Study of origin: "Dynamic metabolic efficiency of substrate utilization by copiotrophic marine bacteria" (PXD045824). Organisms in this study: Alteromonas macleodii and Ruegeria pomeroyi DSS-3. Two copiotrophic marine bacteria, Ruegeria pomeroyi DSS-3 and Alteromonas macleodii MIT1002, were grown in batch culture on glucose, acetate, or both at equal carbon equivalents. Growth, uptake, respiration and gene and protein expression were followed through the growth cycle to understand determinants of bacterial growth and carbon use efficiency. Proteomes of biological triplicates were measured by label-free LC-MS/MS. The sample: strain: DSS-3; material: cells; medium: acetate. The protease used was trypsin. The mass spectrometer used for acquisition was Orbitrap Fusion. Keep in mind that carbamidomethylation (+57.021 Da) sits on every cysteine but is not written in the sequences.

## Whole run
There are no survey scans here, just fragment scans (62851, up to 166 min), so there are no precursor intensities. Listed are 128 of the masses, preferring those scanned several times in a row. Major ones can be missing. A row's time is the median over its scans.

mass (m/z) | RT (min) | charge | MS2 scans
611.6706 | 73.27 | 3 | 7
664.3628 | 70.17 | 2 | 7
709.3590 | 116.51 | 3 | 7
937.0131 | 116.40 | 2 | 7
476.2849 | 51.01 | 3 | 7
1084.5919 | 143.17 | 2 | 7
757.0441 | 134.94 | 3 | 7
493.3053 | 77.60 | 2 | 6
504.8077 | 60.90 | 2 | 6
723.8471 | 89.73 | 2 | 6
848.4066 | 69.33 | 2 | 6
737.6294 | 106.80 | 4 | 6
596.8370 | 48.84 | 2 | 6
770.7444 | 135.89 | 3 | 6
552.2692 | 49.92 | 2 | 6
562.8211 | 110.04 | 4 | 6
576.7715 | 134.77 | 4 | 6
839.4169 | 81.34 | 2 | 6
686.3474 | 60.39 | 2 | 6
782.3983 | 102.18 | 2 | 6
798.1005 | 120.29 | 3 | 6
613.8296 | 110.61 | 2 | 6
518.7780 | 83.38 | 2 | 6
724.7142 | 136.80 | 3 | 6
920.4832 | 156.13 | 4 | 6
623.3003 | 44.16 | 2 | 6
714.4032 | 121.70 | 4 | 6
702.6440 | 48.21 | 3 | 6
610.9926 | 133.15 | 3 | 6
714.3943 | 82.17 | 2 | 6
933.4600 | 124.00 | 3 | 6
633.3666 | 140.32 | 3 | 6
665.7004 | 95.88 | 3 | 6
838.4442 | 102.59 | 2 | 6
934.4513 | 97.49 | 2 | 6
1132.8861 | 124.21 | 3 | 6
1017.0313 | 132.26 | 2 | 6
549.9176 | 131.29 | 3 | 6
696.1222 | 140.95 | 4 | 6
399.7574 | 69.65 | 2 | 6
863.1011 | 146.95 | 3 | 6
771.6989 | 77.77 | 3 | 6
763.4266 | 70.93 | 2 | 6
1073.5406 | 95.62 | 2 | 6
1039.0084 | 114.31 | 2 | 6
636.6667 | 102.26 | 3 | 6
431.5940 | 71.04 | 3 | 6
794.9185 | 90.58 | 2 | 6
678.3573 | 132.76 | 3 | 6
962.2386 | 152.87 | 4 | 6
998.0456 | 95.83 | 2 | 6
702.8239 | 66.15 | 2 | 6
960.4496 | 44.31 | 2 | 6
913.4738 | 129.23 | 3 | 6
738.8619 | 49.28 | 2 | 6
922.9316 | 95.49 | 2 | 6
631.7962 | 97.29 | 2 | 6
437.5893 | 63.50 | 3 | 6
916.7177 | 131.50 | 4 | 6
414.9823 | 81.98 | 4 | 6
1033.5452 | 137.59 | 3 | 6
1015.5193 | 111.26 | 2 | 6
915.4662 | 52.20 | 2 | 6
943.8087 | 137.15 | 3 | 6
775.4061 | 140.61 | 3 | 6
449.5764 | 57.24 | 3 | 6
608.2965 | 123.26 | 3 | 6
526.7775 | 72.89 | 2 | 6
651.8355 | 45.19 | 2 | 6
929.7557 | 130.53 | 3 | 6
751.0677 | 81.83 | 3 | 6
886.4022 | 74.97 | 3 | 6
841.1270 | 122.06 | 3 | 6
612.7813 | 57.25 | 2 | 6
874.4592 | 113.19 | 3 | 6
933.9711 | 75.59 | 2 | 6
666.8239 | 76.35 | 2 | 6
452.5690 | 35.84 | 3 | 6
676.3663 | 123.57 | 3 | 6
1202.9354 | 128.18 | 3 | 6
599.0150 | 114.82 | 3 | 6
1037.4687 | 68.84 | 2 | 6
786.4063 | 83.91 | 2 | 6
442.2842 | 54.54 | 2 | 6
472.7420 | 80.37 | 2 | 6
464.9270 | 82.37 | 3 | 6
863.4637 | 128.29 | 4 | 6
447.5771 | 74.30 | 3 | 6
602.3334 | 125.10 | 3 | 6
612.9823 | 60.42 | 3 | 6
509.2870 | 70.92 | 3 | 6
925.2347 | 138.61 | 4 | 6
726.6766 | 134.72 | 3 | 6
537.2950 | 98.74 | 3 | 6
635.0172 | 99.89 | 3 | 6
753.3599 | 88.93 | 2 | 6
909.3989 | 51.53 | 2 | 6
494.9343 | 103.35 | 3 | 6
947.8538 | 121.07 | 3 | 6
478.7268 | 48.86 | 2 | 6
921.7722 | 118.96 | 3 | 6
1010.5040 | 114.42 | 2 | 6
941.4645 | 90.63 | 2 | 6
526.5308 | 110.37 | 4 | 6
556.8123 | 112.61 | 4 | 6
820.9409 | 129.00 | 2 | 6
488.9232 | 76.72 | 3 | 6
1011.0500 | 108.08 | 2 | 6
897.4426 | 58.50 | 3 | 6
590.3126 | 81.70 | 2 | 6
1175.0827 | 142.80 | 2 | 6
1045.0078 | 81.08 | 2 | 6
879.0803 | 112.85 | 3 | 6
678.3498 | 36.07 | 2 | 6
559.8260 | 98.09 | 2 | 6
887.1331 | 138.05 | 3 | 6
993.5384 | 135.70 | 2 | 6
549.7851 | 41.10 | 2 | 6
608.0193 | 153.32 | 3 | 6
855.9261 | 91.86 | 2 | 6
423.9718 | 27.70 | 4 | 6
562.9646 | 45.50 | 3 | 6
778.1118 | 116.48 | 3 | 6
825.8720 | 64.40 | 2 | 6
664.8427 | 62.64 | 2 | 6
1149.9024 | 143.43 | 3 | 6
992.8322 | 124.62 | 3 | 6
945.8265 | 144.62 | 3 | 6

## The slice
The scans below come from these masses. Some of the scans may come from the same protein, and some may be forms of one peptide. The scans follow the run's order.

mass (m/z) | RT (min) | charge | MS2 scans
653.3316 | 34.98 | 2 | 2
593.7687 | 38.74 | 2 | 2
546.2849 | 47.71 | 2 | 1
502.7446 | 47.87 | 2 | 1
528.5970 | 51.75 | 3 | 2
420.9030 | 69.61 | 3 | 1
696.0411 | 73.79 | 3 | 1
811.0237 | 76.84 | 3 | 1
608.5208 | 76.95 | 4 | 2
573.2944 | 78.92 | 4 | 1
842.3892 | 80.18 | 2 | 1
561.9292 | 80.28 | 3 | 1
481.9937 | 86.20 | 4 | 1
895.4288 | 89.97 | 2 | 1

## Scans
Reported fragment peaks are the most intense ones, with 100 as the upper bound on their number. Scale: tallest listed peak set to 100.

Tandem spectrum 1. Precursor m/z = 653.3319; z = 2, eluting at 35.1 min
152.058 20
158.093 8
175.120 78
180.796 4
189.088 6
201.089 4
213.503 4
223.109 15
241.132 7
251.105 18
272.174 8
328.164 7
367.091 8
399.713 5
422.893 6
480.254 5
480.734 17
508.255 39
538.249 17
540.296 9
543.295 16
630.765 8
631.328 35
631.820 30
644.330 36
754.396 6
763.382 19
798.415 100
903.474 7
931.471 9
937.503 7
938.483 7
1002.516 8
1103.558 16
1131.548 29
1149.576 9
Assignment: YSTRPGTPAAER 99%
Fragment assignments: 158.093 [y1-NH3], 175.120 [y1], 189.088 [internal-ST], 201.089 [internal-AE], 223.109 [a2], 251.105 [b2], 399.713 [y8^2], 508.255 [b4], 543.295 [y5], 644.330 [y6], 763.382 [b7], 798.415 [y8], 903.474 [a9], 931.471 [b9], 937.503 [y9-NH3], 1002.516 [b10], 1103.558 [a11], 1131.548 [b11]

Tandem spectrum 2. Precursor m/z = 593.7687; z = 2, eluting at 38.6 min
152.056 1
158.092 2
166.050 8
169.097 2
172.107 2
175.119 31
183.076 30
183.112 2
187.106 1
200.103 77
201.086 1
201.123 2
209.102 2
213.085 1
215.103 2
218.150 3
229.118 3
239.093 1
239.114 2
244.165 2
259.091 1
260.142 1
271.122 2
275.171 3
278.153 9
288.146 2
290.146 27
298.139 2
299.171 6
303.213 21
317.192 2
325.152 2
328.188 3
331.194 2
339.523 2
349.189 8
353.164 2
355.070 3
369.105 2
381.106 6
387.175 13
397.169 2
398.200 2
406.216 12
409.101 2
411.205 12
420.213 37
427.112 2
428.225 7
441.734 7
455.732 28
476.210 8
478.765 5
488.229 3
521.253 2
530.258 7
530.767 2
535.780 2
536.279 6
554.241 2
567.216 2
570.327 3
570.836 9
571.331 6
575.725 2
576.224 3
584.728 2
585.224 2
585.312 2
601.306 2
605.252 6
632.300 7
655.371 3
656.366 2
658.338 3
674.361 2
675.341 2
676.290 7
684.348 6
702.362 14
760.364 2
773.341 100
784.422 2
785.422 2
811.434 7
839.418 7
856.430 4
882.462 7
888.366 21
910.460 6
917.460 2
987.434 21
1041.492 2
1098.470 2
Assignment: AQVDPAEADDR 99%
Fragment assignments: 158.092 [y1-NH3], 169.097 [internal-PA], 172.107 [a2], 175.119 [y1], 183.076 [b2-NH3], 187.106 [internal-VD-CO], 200.103 [b2], 201.086 [internal-AE], 213.085 [internal-DP], 215.103 [internal-VD], 290.146 [y2], 298.139 [internal-PAE], 299.171 [b3], 387.175 [y7^2], 397.169 [b4-NH3], 476.210 [y4], 605.252 [y5], 676.290 [y6], 773.341 [y7], 888.366 [y8], 987.434 [y9], 1098.470 [y10-NH3]
Likely also present: MRAEITHAMK, charge 2, m/z 594.30; its peaks: 278.153 [y2], 288.146 [b2], 349.189 [y3], 488.229 [b4], 702.362 [b6], 839.418 [b7], 910.460 [b8], 1041.492 [b9]

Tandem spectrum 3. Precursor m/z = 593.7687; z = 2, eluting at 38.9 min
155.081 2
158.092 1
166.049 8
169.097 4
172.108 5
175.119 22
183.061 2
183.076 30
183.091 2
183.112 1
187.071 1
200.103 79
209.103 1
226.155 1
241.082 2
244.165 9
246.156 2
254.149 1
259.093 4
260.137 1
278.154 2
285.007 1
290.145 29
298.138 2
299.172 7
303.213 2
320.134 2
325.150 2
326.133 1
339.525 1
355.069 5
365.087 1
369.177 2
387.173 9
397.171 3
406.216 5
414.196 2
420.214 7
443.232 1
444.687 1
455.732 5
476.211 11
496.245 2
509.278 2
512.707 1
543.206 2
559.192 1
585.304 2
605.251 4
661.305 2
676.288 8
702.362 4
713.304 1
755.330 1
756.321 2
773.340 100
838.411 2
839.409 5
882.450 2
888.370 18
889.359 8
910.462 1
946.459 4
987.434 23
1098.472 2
The same precursor as scan 2 and at about the same time. The peaks in common include that scan's y2, y4, y5, y6, y7, y7^2, y8 and y9.
Assignment: AQVDPAEADDR 99%
Fragment assignments: 158.092 [y1-NH3], 169.097 [internal-PA], 172.108 [a2], 175.119 [y1], 183.076 [b2-NH3], 187.071 [internal-AD], 200.103 [b2], 290.145 [y2], 298.138 [internal-PAE], 299.172 [b3], 369.177 [internal-PAEA], 387.173 [y7^2], 397.171 [b4-NH3], 414.196 [b4], 444.687 [y8^2], 476.211 [y4], 605.251 [y5], 676.288 [y6], 755.330 [y7-H2O], 756.321 [y7-NH3], 773.340 [y7], 888.370 [y8], 987.434 [y9], 1098.472 [y10-NH3]

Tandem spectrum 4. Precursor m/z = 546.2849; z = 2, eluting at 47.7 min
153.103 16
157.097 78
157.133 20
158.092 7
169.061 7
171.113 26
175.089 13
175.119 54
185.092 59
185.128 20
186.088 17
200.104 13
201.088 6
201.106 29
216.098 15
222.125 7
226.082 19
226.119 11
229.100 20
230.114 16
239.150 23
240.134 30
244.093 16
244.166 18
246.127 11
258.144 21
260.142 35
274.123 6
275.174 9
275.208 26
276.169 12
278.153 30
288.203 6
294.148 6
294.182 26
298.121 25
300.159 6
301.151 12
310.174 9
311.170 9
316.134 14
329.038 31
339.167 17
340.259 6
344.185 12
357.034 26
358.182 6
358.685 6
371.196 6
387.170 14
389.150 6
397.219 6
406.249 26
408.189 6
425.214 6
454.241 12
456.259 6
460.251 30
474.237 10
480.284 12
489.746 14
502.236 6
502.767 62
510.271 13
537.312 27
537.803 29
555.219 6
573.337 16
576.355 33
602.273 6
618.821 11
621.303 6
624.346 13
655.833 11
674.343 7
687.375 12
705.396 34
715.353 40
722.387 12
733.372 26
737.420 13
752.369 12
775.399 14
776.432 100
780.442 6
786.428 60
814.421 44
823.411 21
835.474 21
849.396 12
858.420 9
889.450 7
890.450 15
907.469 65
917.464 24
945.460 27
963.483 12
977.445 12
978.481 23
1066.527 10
Assignment: SPMAEGIMKK 99%
Fragment assignments: 157.097 [a2], 185.092 [b2], 275.208 [y2], 298.121 [b3-H2O], 316.134 [b3], 387.170 [b4], 389.150 [internal-MAEG], 406.249 [y3], 454.241 [y8^2], 502.767 [y9^2], 555.219 [b6-H2O], 576.355 [y5], 705.396 [y6], 776.432 [y7], 890.450 [y8-NH3], 907.469 [y8], 917.464 [a9], 945.460 [b9]
Likely also present: VATQAVDKANQYATR, charge 3, m/z 545.95; its peaks: 171.113 [b2], 175.119 [y1], 276.169 [y2], 510.271 [y4], 752.369 [y6], 823.411 [y7], 1066.527 [y9]

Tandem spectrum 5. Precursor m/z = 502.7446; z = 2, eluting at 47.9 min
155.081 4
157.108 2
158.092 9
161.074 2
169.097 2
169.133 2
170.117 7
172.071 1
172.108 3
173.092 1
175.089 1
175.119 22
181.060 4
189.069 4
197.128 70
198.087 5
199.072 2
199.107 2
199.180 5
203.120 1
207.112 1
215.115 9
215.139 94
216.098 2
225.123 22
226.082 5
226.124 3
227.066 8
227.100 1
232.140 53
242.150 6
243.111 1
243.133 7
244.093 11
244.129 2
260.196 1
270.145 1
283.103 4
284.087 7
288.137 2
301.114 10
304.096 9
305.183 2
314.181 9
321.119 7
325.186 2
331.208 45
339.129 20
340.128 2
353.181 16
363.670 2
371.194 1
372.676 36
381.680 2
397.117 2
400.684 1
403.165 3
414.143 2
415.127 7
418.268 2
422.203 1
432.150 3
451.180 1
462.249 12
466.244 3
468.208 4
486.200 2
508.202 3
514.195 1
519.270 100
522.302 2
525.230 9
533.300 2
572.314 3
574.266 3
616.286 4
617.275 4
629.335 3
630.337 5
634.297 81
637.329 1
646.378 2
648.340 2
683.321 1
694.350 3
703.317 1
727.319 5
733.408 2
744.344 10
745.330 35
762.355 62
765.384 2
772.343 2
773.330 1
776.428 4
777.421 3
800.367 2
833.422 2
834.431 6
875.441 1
Assignment: EIQDGMVGR 99%
Fragment assignments: 157.108 [y1-H2O], 158.092 [y1-NH3], 161.074 [internal-GM-CO], 175.119 [y1], 189.069 [internal-GM], 215.115 [y2-NH3], 215.139 [a2], 216.098 [internal-QD-CO], 225.123 [b2-H2O], 226.124 [b2-H2O iso1], 232.140 [y2], 242.150 [internal-IQ], 243.133 [b2], 244.093 [internal-QD], 288.137 [internal-GMV], 301.114 [internal-QDG], 304.096 [internal-DGM], 314.181 [y3-NH3], 331.208 [y3], 353.181 [b3-H2O], 371.194 [b3], 372.676 [y7-H2O^2], 381.680 [y7^2], 403.165 [internal-DGMV], 462.249 [y4], 468.208 [b4-H2O], 519.270 [y5], 525.230 [b5-H2O], 616.286 [y6-H2O], 617.275 [y6-NH3], 634.297 [y6], 744.344 [y7-H2O], 745.330 [y7-NH3], 762.355 [y7], 875.441 [y8]

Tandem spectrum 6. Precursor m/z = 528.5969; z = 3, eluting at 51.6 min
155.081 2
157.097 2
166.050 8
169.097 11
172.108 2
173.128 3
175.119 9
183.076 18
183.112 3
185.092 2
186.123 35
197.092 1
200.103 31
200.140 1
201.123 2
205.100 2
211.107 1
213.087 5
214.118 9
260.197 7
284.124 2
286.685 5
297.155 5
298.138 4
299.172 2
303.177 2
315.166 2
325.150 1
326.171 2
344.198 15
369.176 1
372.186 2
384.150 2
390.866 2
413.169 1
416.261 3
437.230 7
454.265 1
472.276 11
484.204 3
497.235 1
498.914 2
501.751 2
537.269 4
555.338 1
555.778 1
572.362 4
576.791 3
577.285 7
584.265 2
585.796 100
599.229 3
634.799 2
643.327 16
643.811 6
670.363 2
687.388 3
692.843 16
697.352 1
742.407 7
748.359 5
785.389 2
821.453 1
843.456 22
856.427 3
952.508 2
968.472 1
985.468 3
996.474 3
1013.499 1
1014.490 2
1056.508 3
Relative to scan 2, this peptide measures about 397.25 Da heavier. The peaks in common include that scan's b2, b3 and y1. Shifted by that mass, divided by the ion's charge: scan 2's y2 to 687.388 (y5 here), y7^2 to 585.796 (y10^2 here).
Assignment: AQVDPAEADDRLQR 99%
Fragment assignments: 169.097 [internal-PA], 172.108 [a2], 175.119 [y1], 183.076 [b2-NH3], 185.092 [internal-DP-CO], 200.103 [b2], 213.087 [internal-DP], 284.124 [internal-DPA], 286.685 [y4^2], 298.138 [internal-PAE], 299.172 [b3], 303.177 [y2], 344.198 [y5^2], 369.176 [internal-PAEA], 413.169 [internal-DPAE], 416.261 [y3], 437.230 [y7^2], 484.204 [internal-PAEAD], 501.751 [y8^2], 537.269 [y9^2], 555.338 [y4-NH3], 572.362 [y4], 576.791 [y10-H2O^2], 577.285 [y10-NH3^2], 585.796 [y10^2], 599.229 [internal-PAEADD], 634.799 [y11-NH3^2], 670.363 [y5-NH3], 687.388 [y5], 692.843 [y12^2], 748.359 [y13-NH3^2], 785.389 [y6-NH3], 856.427 [y7-NH3], 985.468 [y8-NH3], 1056.508 [y9-NH3]
Likely also present: NVTVGNPDIK, charge 2, m/z 528.79; its peaks: 214.118 [b2], 260.197 [y2], 315.166 [b3], 472.276 [y4], 742.407 [y7], 843.456 [y8]

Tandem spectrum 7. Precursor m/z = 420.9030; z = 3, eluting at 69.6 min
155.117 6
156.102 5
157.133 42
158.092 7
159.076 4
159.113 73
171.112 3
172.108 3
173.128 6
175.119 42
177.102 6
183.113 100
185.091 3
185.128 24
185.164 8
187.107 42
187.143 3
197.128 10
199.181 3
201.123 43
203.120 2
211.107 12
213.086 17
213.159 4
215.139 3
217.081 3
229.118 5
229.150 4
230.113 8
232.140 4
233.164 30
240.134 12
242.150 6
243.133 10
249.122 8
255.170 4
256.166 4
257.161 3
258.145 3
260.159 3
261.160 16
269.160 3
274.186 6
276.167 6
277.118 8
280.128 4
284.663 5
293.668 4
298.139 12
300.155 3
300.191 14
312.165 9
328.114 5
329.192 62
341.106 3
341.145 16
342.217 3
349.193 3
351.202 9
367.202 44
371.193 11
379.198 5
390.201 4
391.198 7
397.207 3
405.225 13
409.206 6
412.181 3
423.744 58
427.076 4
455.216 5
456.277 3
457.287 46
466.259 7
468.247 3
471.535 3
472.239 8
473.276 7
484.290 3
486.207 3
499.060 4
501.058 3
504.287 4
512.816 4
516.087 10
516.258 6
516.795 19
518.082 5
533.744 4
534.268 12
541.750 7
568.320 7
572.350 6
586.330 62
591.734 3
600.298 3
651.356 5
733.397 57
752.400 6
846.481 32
Assignment: EVSVLFEKPGR 99%
Fragment assignments: 158.092 [y1-NH3], 159.113 [internal-VS-CO], 175.119 [y1], 185.164 [internal-VL-CO], 187.107 [internal-VS], 201.123 [a2], 211.107 [b2-H2O], 213.159 [internal-VL], 229.118 [b2], 229.150 [y4^2], 232.140 [y2], 233.164 [internal-LF-CO], 240.134 [internal-EK-H2O], 249.122 [internal-FE-CO], 258.145 [internal-EK], 261.160 [internal-LF], 277.118 [internal-FE], 284.663 [y5-H2O^2], 293.668 [y5^2], 298.139 [b3-H2O], 300.191 [internal-SVL], 312.165 [y3-NH3], 329.192 [y3], 367.202 [y6^2], 390.201 [internal-LFE], 397.207 [b4-H2O], 423.744 [y7^2], 457.287 [y4], 473.276 [y8^2], 516.795 [y9^2], 568.320 [y5-H2O], 586.330 [y5], 733.397 [y6], 846.481 [y7]
Likely also present: KVGQALTDLTFSNKR, charge 4, m/z 420.24; its peaks: 484.290 [b5], 504.287 [y4], 651.356 [y5], 752.400 [y6]

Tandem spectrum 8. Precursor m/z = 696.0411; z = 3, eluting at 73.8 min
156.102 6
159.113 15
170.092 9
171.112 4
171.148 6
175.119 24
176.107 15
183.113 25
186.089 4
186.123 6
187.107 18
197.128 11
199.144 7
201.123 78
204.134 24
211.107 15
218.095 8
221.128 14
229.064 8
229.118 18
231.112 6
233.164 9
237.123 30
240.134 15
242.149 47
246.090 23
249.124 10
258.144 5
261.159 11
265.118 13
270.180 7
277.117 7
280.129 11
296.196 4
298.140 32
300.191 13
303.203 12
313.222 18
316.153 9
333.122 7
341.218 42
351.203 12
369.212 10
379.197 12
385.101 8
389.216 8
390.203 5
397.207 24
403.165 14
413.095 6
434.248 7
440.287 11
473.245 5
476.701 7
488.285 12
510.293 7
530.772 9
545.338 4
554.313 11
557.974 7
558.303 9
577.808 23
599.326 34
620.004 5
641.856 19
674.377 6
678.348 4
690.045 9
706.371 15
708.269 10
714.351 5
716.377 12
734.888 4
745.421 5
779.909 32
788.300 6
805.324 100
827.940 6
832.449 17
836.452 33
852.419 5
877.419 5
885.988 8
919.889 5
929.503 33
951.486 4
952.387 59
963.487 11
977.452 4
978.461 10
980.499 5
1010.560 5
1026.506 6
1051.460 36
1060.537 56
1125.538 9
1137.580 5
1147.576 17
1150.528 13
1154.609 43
Against scan 7, this peptide measures about 825.41 Da heavier. Shared peaks include scan 7's b2. Shifted by that mass, divided by the ion's charge: scan 7's y3 to 1154.609 (y11 here), y4^2 to 641.856 (y12^2 here), y5^2 to 706.371 (y13^2 here), y6^2 to 779.909 (y14^2 here), y7^2 to 836.452 (y15^2 here).
Assignment: EVSVLFEKPGRQPGQMVGK 99%
Fragment assignments: 186.123 [y2-H2O], 187.107 [y2-NH3], 201.123 [a2], 204.134 [y2], 211.107 [b2-H2O], 229.118 [b2], 298.140 [b3-H2O], 300.191 [internal-SVL], 303.203 [y3], 316.153 [b3], 390.203 [internal-LFE], 397.207 [b4-H2O], 434.248 [y4], 510.293 [b5-H2O], 577.808 [y11^2], 620.004 [y17^3], 641.856 [y12^2], 690.045 [prec-H2O^3], 706.371 [y13^2], 716.377 [y7], 779.909 [y14^2], 827.940 [y15-NH3^2], 836.452 [y15^2], 885.988 [y16^2], 929.503 [y17^2], 1137.580 [y11-NH3], 1154.609 [y11]
Likely also present: NMSPMSAEATVVR, charge 2, m/z 696.83; its peaks: 175.119 [y1], 246.090 [b2], 333.122 [b3], 545.338 [y5], 745.421 [y7], 832.449 [y8], 963.487 [y9], 1147.576 [y11]

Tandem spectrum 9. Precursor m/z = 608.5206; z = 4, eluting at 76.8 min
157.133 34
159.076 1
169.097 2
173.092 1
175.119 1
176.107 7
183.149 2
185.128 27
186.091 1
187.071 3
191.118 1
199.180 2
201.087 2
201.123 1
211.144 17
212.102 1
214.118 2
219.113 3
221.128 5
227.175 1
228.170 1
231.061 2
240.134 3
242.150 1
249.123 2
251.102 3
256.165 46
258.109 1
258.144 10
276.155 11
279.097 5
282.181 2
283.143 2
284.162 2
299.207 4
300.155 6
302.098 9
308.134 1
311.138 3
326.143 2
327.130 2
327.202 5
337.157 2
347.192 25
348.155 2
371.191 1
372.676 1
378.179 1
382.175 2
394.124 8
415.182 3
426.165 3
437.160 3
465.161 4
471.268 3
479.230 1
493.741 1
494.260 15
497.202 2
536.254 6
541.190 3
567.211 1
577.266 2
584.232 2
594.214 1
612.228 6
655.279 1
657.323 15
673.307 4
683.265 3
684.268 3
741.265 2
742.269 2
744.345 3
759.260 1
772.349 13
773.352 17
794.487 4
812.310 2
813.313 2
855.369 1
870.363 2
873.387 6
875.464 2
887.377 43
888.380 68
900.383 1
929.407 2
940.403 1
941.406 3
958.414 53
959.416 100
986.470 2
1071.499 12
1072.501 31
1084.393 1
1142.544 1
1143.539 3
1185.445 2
Assignment: FTTSHPNDMADDLIEAHGTCAK 90%
Fragment assignments: 201.123 [y2-NH3], 221.128 [a2], 249.123 [b2], 337.157 [y6^2], 372.676 [y7^2], 378.179 [y3], 479.230 [y4], 493.741 [y9^2], 536.254 [y5], 673.307 [y6], 744.345 [y7], 855.369 [y8-H2O], 873.387 [y8], 900.383 [b8], 929.407 [y17^2], 986.470 [y9]
Likely also present: AALADDYFAEK, charge 2, m/z 607.29; its peaks: 256.165 [b3], 276.155 [y2], 327.202 [b4], 347.192 [y3], 494.260 [y4], 657.323 [y5], 772.349 [y6], 887.377 [y7], 958.414 [y8], 1071.499 [y9]

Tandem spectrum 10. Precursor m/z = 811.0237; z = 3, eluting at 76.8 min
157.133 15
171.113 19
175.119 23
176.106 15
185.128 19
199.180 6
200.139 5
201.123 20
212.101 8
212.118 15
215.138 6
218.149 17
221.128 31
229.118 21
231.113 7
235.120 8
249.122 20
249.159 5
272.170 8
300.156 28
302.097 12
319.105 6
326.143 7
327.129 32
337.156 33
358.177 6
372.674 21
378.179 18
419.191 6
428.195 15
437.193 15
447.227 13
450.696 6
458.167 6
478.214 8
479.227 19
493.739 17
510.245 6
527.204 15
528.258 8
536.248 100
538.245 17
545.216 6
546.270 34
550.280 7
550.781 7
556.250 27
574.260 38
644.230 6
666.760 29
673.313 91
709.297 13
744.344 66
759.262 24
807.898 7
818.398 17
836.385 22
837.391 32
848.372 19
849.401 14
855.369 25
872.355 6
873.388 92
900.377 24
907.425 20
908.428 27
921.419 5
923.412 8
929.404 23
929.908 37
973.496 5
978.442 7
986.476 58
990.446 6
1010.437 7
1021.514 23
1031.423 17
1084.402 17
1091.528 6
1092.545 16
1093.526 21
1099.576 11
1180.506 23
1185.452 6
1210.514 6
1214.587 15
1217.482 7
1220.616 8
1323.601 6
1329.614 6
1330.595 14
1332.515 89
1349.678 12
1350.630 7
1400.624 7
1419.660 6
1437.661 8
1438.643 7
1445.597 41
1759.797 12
Same neutral mass as scan 9, in a different charge state and at about the same time. Recurring here: scan 9's y6, y6^2, y7, y7^2, y8, y9, y9^2 and y17^2.
Assignment: FTTSHPNDMADDLIEAHGTCAK 99%
Fragment assignments: 200.139 [y2-H2O], 201.123 [y2-NH3], 212.101 [internal-PN], 218.149 [y2], 221.128 [a2], 229.118 [internal-DL], 231.113 [b2-H2O], 235.120 [internal-HP], 249.122 [b2], 302.097 [internal-ADD], 319.105 [internal-GTC], 326.143 [internal-TSH], 327.129 [internal-PND], 337.156 [y6^2], 372.674 [y7^2], 378.179 [y3], 419.191 [b4-H2O], 428.195 [y8-H2O^2], 437.193 [y8^2], 450.696 [b8^2], 458.167 [internal-PNDM], 479.227 [y4], 493.739 [y9^2], 536.248 [y5], 550.280 [y10^2], 550.781 [y10^2 iso1], 556.250 [b5-H2O], 574.260 [b5], 644.230 [internal-PNDMAD], 666.760 [b12^2], 673.313 [y6], 744.344 [y7], 855.369 [y8-H2O], 872.355 [y16-NH3^2], 873.388 [y8], 900.377 [b8], 929.404 [y17^2], 929.908 [y17^2 iso1], 986.476 [y9], 1031.423 [b9], 1214.587 [y11], 1217.482 [b11], 1329.614 [y12], 1332.515 [b12], 1400.624 [y13], 1445.597 [b13]

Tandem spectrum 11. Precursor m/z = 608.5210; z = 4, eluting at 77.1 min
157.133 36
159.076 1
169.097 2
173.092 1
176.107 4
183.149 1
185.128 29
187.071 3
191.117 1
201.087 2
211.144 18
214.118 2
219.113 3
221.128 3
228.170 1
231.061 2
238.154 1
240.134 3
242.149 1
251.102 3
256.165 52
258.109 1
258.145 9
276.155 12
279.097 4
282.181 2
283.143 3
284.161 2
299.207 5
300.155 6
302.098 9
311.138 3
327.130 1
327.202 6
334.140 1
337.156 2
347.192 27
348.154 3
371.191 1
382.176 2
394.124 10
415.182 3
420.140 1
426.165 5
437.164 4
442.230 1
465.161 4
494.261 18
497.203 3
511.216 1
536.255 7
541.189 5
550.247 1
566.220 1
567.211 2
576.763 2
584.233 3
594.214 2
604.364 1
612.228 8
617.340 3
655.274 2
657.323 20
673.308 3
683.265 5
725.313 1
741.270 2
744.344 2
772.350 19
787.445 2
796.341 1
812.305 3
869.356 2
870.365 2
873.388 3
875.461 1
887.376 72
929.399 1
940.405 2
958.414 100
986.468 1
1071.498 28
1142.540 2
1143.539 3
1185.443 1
The same precursor as scan 9 and at about the same time. Recurring here: that scan's y5, y6, y6^2, y7, y8, y9 and y17^2.
Assignment: FTTSHPNDMADDLIEAHGTCAK 90%
Fragment assignments: 221.128 [a2], 337.156 [y6^2], 536.255 [y5], 673.308 [y6], 744.344 [y7], 873.388 [y8], 929.399 [y17^2], 986.468 [y9]
Likely also present: AALADDYFAEK, charge 2, m/z 607.29; its peaks: 256.165 [b3], 276.155 [y2], 327.202 [b4], 347.192 [y3], 442.230 [b5], 494.261 [y4], 657.323 [y5], 772.350 [y6], 887.376 [y7], 958.414 [y8], 1071.498 [y9], 1142.540 [y10]

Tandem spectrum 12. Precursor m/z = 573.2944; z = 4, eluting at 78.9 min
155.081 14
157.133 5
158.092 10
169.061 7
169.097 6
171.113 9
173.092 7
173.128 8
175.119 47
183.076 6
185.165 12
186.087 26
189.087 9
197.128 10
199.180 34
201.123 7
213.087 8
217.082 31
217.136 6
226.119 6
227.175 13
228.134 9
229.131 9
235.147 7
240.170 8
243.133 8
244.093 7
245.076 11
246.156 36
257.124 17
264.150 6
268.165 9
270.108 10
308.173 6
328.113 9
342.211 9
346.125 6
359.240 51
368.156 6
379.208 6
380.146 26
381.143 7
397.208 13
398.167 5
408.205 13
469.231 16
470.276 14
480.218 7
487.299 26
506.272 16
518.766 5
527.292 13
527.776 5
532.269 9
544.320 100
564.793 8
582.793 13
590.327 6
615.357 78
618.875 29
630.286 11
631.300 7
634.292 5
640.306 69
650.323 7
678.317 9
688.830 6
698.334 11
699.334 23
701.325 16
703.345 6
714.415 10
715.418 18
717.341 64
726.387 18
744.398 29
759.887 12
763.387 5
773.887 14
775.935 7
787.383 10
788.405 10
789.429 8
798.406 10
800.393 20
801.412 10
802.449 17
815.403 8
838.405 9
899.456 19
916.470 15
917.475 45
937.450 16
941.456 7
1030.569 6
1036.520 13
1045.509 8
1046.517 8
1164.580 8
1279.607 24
Assignment: SEYLHAVHVQDPGLEAGQIAR 99%
Fragment assignments: 155.081 [internal-PG], 158.092 [y1-NH3], 171.113 [internal-AV], 175.119 [y1], 186.087 [internal-GQ], 189.087 [a2], 213.087 [internal-DP], 217.082 [b2], 228.134 [internal-VQ], 229.131 [y2-NH3], 243.133 [internal-LE], 244.093 [internal-QD], 246.156 [y2], 257.124 [internal-AGQ], 264.150 [y5-NH3^2], 268.165 [internal-PGL], 270.108 [internal-DPG], 308.173 [internal-HAV], 342.211 [y3-NH3], 359.240 [y3], 380.146 [b3], 397.208 [internal-PGLE], 398.167 [internal-QDPG], 469.231 [b8^2], 470.276 [y4-NH3], 480.218 [internal-HVQD], 487.299 [y4], 518.766 [b9^2], 527.292 [y5-NH3], 544.320 [y5], 582.793 [b10^2], 615.357 [y6], 630.286 [b5], 631.300 [b11-H2O^2], 640.306 [b11^2], 688.830 [b12^2], 701.325 [b6], 717.341 [b13^2], 726.387 [y7-H2O], 744.398 [y7], 773.887 [b14^2], 800.393 [b7], 838.405 [b15^2], 937.450 [b8], 1036.520 [b9], 1164.580 [b10], 1279.607 [b11]

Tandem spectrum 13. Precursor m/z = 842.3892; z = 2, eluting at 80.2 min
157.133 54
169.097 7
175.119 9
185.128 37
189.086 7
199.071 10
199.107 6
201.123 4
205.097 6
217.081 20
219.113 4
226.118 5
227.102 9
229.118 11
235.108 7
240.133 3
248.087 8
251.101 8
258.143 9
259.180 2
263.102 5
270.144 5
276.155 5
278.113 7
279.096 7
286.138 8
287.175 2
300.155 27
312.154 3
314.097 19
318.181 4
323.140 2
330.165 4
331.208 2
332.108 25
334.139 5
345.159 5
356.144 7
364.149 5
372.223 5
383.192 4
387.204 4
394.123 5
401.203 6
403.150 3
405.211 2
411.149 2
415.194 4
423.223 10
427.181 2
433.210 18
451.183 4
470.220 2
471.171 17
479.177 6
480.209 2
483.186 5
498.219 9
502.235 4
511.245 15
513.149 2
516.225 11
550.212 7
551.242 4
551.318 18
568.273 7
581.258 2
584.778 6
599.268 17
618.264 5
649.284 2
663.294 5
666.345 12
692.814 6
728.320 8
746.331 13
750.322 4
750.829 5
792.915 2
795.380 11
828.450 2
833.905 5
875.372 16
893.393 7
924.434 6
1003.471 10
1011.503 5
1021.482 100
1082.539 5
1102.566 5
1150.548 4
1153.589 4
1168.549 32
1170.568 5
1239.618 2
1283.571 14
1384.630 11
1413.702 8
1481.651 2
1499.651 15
Assignment: ALDTDFPEEDKFEK 99%
Fragment assignments: 157.133 [a2], 185.128 [b2], 189.086 [internal-DT-CO], 199.071 [internal-DT-H2O], 199.107 [internal-PE-CO], 201.123 [internal-LD-CO], 217.081 [internal-DT], 227.102 [internal-PE], 229.118 [internal-LD], 235.108 [internal-DF-CO], 258.143 [y2-H2O], 263.102 [internal-DF], 276.155 [y2], 300.155 [b3], 312.154 [internal-LDT-H2O], 314.097 [internal-DTD-H2O], 330.165 [internal-LDT], 332.108 [internal-DTD], 356.144 [internal-PEE], 364.149 [internal-TDF], 383.192 [b4-H2O], 401.203 [b4], 405.211 [y3-H2O], 423.223 [y3], 471.171 [internal-PEED], 479.177 [internal-DTDF], 498.219 [b5-H2O], 502.235 [y8-H2O^2], 511.245 [y8^2], 516.225 [b5], 551.318 [y4], 584.778 [y9^2], 599.268 [internal-PEEDK], 663.294 [b6], 666.345 [y5], 692.814 [y11^2], 746.331 [internal-PEEDKF], 750.322 [y12^2], 750.829 [y12^2 iso1], 795.380 [y6], 924.434 [y7], 1003.471 [y8-H2O], 1021.482 [y8], 1150.548 [y9-H2O], 1168.549 [y9], 1283.571 [y10], 1384.630 [y11], 1481.651 [y12-H2O], 1499.651 [y12]

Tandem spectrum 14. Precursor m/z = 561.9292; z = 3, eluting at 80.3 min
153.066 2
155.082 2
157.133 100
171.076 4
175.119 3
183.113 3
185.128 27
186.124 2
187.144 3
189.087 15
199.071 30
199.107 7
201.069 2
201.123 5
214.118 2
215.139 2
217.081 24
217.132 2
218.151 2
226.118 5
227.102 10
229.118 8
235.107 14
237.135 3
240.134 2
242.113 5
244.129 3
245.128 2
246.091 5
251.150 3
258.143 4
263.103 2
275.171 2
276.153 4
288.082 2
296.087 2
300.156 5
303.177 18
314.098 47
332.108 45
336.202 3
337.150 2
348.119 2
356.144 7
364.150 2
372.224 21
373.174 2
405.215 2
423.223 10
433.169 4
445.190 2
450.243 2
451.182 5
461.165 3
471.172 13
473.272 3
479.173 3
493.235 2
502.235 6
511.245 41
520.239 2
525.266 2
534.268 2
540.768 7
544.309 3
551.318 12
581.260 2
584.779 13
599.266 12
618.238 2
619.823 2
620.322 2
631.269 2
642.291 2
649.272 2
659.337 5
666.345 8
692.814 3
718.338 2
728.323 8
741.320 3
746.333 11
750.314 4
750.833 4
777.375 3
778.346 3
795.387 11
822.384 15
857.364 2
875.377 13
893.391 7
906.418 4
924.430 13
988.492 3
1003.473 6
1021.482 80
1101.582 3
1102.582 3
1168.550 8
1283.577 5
The same neutral mass as scan 13, at another charge and at about the same time. Shared peaks include that scan's y6, y7, y8, y8^2, y9, y9^2, y10 and y11^2.
Assignment: ALDTDFPEEDKFEK 99%
Fragment assignments: 157.133 [a2], 185.128 [b2], 189.087 [internal-DT-CO], 199.071 [internal-DT-H2O], 199.107 [internal-PE-CO], 201.123 [internal-LD-CO], 217.081 [internal-DT], 217.132 [internal-FP-CO], 227.102 [internal-PE], 229.118 [internal-LD], 235.107 [internal-DF-CO], 244.129 [internal-DK], 245.128 [internal-FP], 258.143 [y2-H2O], 263.103 [internal-DF], 276.153 [y2], 300.156 [b3], 314.098 [internal-DTD-H2O], 332.108 [internal-DTD], 356.144 [internal-PEE], 364.150 [internal-TDF], 405.215 [y3-H2O], 423.223 [y3], 445.190 [internal-LDTD], 471.172 [internal-PEED], 479.173 [internal-DTDF], 502.235 [y8-H2O^2], 511.245 [y8^2], 520.239 [internal-EDKF], 551.318 [y4], 584.779 [y9^2], 599.266 [internal-PEEDK], 642.291 [y10^2], 666.345 [y5], 692.814 [y11^2], 741.320 [y12-H2O^2], 746.333 [internal-PEEDKF], 777.375 [y6-H2O], 795.387 [y6], 906.418 [y7-H2O], 924.430 [y7], 1003.473 [y8-H2O], 1021.482 [y8], 1168.550 [y9], 1283.577 [y10]
Likely also present: MNVVHLSELDATPGAK, charge 3, m/z 561.29; its peaks: 218.151 [y2], 246.091 [b2], 275.171 [y3], 372.224 [y4], 473.272 [y5], 544.309 [y6], 659.337 [y7], 988.492 [y10], 1101.582 [y11]

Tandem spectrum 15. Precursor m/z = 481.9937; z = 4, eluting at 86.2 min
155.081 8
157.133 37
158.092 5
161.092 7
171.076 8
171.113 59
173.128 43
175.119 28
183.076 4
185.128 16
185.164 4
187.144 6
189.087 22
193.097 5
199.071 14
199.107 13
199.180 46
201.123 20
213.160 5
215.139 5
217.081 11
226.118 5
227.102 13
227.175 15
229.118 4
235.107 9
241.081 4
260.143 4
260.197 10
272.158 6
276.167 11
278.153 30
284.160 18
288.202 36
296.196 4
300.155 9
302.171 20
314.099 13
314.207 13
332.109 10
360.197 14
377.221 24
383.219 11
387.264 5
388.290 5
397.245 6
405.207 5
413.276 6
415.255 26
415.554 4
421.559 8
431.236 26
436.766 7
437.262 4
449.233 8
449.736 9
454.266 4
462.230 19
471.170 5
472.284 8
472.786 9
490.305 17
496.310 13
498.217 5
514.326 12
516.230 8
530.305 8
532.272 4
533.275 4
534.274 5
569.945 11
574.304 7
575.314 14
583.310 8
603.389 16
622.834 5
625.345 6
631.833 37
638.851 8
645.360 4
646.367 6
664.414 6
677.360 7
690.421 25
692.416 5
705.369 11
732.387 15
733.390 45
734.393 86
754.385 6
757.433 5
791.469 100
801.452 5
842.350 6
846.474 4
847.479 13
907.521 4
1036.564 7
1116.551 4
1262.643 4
Against scan 14, this peptide measures about 241.18 Da heavier. Shared peaks include scan 14's b2 and b3. Moved by the same mass, divided by the ion's charge: that scan's y5 to 907.521 (y7 here), y6 to 1036.564 (y8 here), y8^2 to 631.833 (y10^2 here), y9^2 to 705.369 (y11^2 here).
Assignment: ALDTDFPEEDKFEKLK 90%
Fragment assignments: 157.133 [a2], 185.128 [b2], 260.197 [y2], 272.158 [a3], 300.155 [b3], 388.290 [y3], 421.559 [y10^3], 454.266 [y7^2], 498.217 [b5-H2O], 516.230 [b5], 574.304 [y9-H2O^2], 583.310 [y9^2], 622.834 [y10-H2O^2], 631.833 [y10^2], 705.369 [y11^2], 907.521 [y7], 1036.564 [y8]

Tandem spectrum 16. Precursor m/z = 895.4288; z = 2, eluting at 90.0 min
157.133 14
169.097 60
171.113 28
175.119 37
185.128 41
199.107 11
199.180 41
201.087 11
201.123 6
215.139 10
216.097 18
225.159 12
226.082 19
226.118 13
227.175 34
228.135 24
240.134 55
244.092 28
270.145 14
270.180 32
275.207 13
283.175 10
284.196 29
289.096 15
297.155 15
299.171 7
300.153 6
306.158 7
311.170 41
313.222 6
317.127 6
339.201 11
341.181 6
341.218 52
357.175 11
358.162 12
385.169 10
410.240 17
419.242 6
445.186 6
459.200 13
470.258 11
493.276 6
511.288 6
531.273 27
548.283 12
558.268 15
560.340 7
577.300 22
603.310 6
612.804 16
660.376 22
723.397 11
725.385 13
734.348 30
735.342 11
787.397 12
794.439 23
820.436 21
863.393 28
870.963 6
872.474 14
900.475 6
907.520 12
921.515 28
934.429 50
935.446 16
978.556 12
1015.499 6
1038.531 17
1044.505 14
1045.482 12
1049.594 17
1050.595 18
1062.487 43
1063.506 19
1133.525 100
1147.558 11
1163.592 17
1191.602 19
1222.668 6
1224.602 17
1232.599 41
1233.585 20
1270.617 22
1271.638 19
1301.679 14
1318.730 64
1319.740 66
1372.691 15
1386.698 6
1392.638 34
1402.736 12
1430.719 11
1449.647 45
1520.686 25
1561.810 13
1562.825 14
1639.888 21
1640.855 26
Assignment: IGVAGCVAQAEGEEIMR 99%
Fragment assignments: 171.113 [b2], 175.119 [y1], 228.135 [internal-GVA], 270.180 [b3], 289.096 [internal-AGC], 299.171 [internal-VAQ], 306.158 [y2], 313.222 [a4], 317.127 [internal-GCV], 341.218 [b4], 419.242 [y3], 459.200 [y8-NH3^2], 548.283 [y4], 558.268 [b6], 734.348 [y6], 863.393 [y7], 934.429 [y8], 1062.487 [y9], 1133.525 [y10], 1232.599 [y11], 1449.647 [y13], 1520.686 [y14]

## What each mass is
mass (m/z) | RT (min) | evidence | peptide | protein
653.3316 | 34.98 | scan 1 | YSTRPGTPAAER | miaB
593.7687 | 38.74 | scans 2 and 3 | AQVDPAEADDR | miaB
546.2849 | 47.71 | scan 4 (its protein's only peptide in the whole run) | SPMAEGIMKK | arsC-2 (rests on one peptide)
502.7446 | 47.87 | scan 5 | EIQDGMVGR | miaB
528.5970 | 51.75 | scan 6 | AQVDPAEADDRLQR | miaB
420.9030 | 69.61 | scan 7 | EVSVLFEKPGR | miaB
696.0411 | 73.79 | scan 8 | EVSVLFEKPGRQPGQMVGK | miaB
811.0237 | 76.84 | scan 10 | FTTSHPNDMADDLIEAHGTCAK | miaB
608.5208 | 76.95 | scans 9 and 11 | FTTSHPNDMADDLIEAHGTCAK | miaB
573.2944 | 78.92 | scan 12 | SEYLHAVHVQDPGLEAGQIAR | miaB
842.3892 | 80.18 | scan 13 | ALDTDFPEEDKFEK | miaB
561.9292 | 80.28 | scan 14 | ALDTDFPEEDKFEK | miaB
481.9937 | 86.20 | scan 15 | ALDTDFPEEDKFEKLK | miaB
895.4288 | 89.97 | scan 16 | IGVAGCVAQAEGEEIMR | miaB

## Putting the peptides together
- Scans 1, 2, 3, 5, 6, 7, 8, 9, 10, 11, 12, 13, 14, 15 and 16: 11 peptides of tRNA-2-methylthio-N(6)-dimethylallyladenosine synthase (miaB, Q5LLM0). These scans cover residues 79-95, 125-140, 237-258, 339-364 and 375-423 of its 439 residues.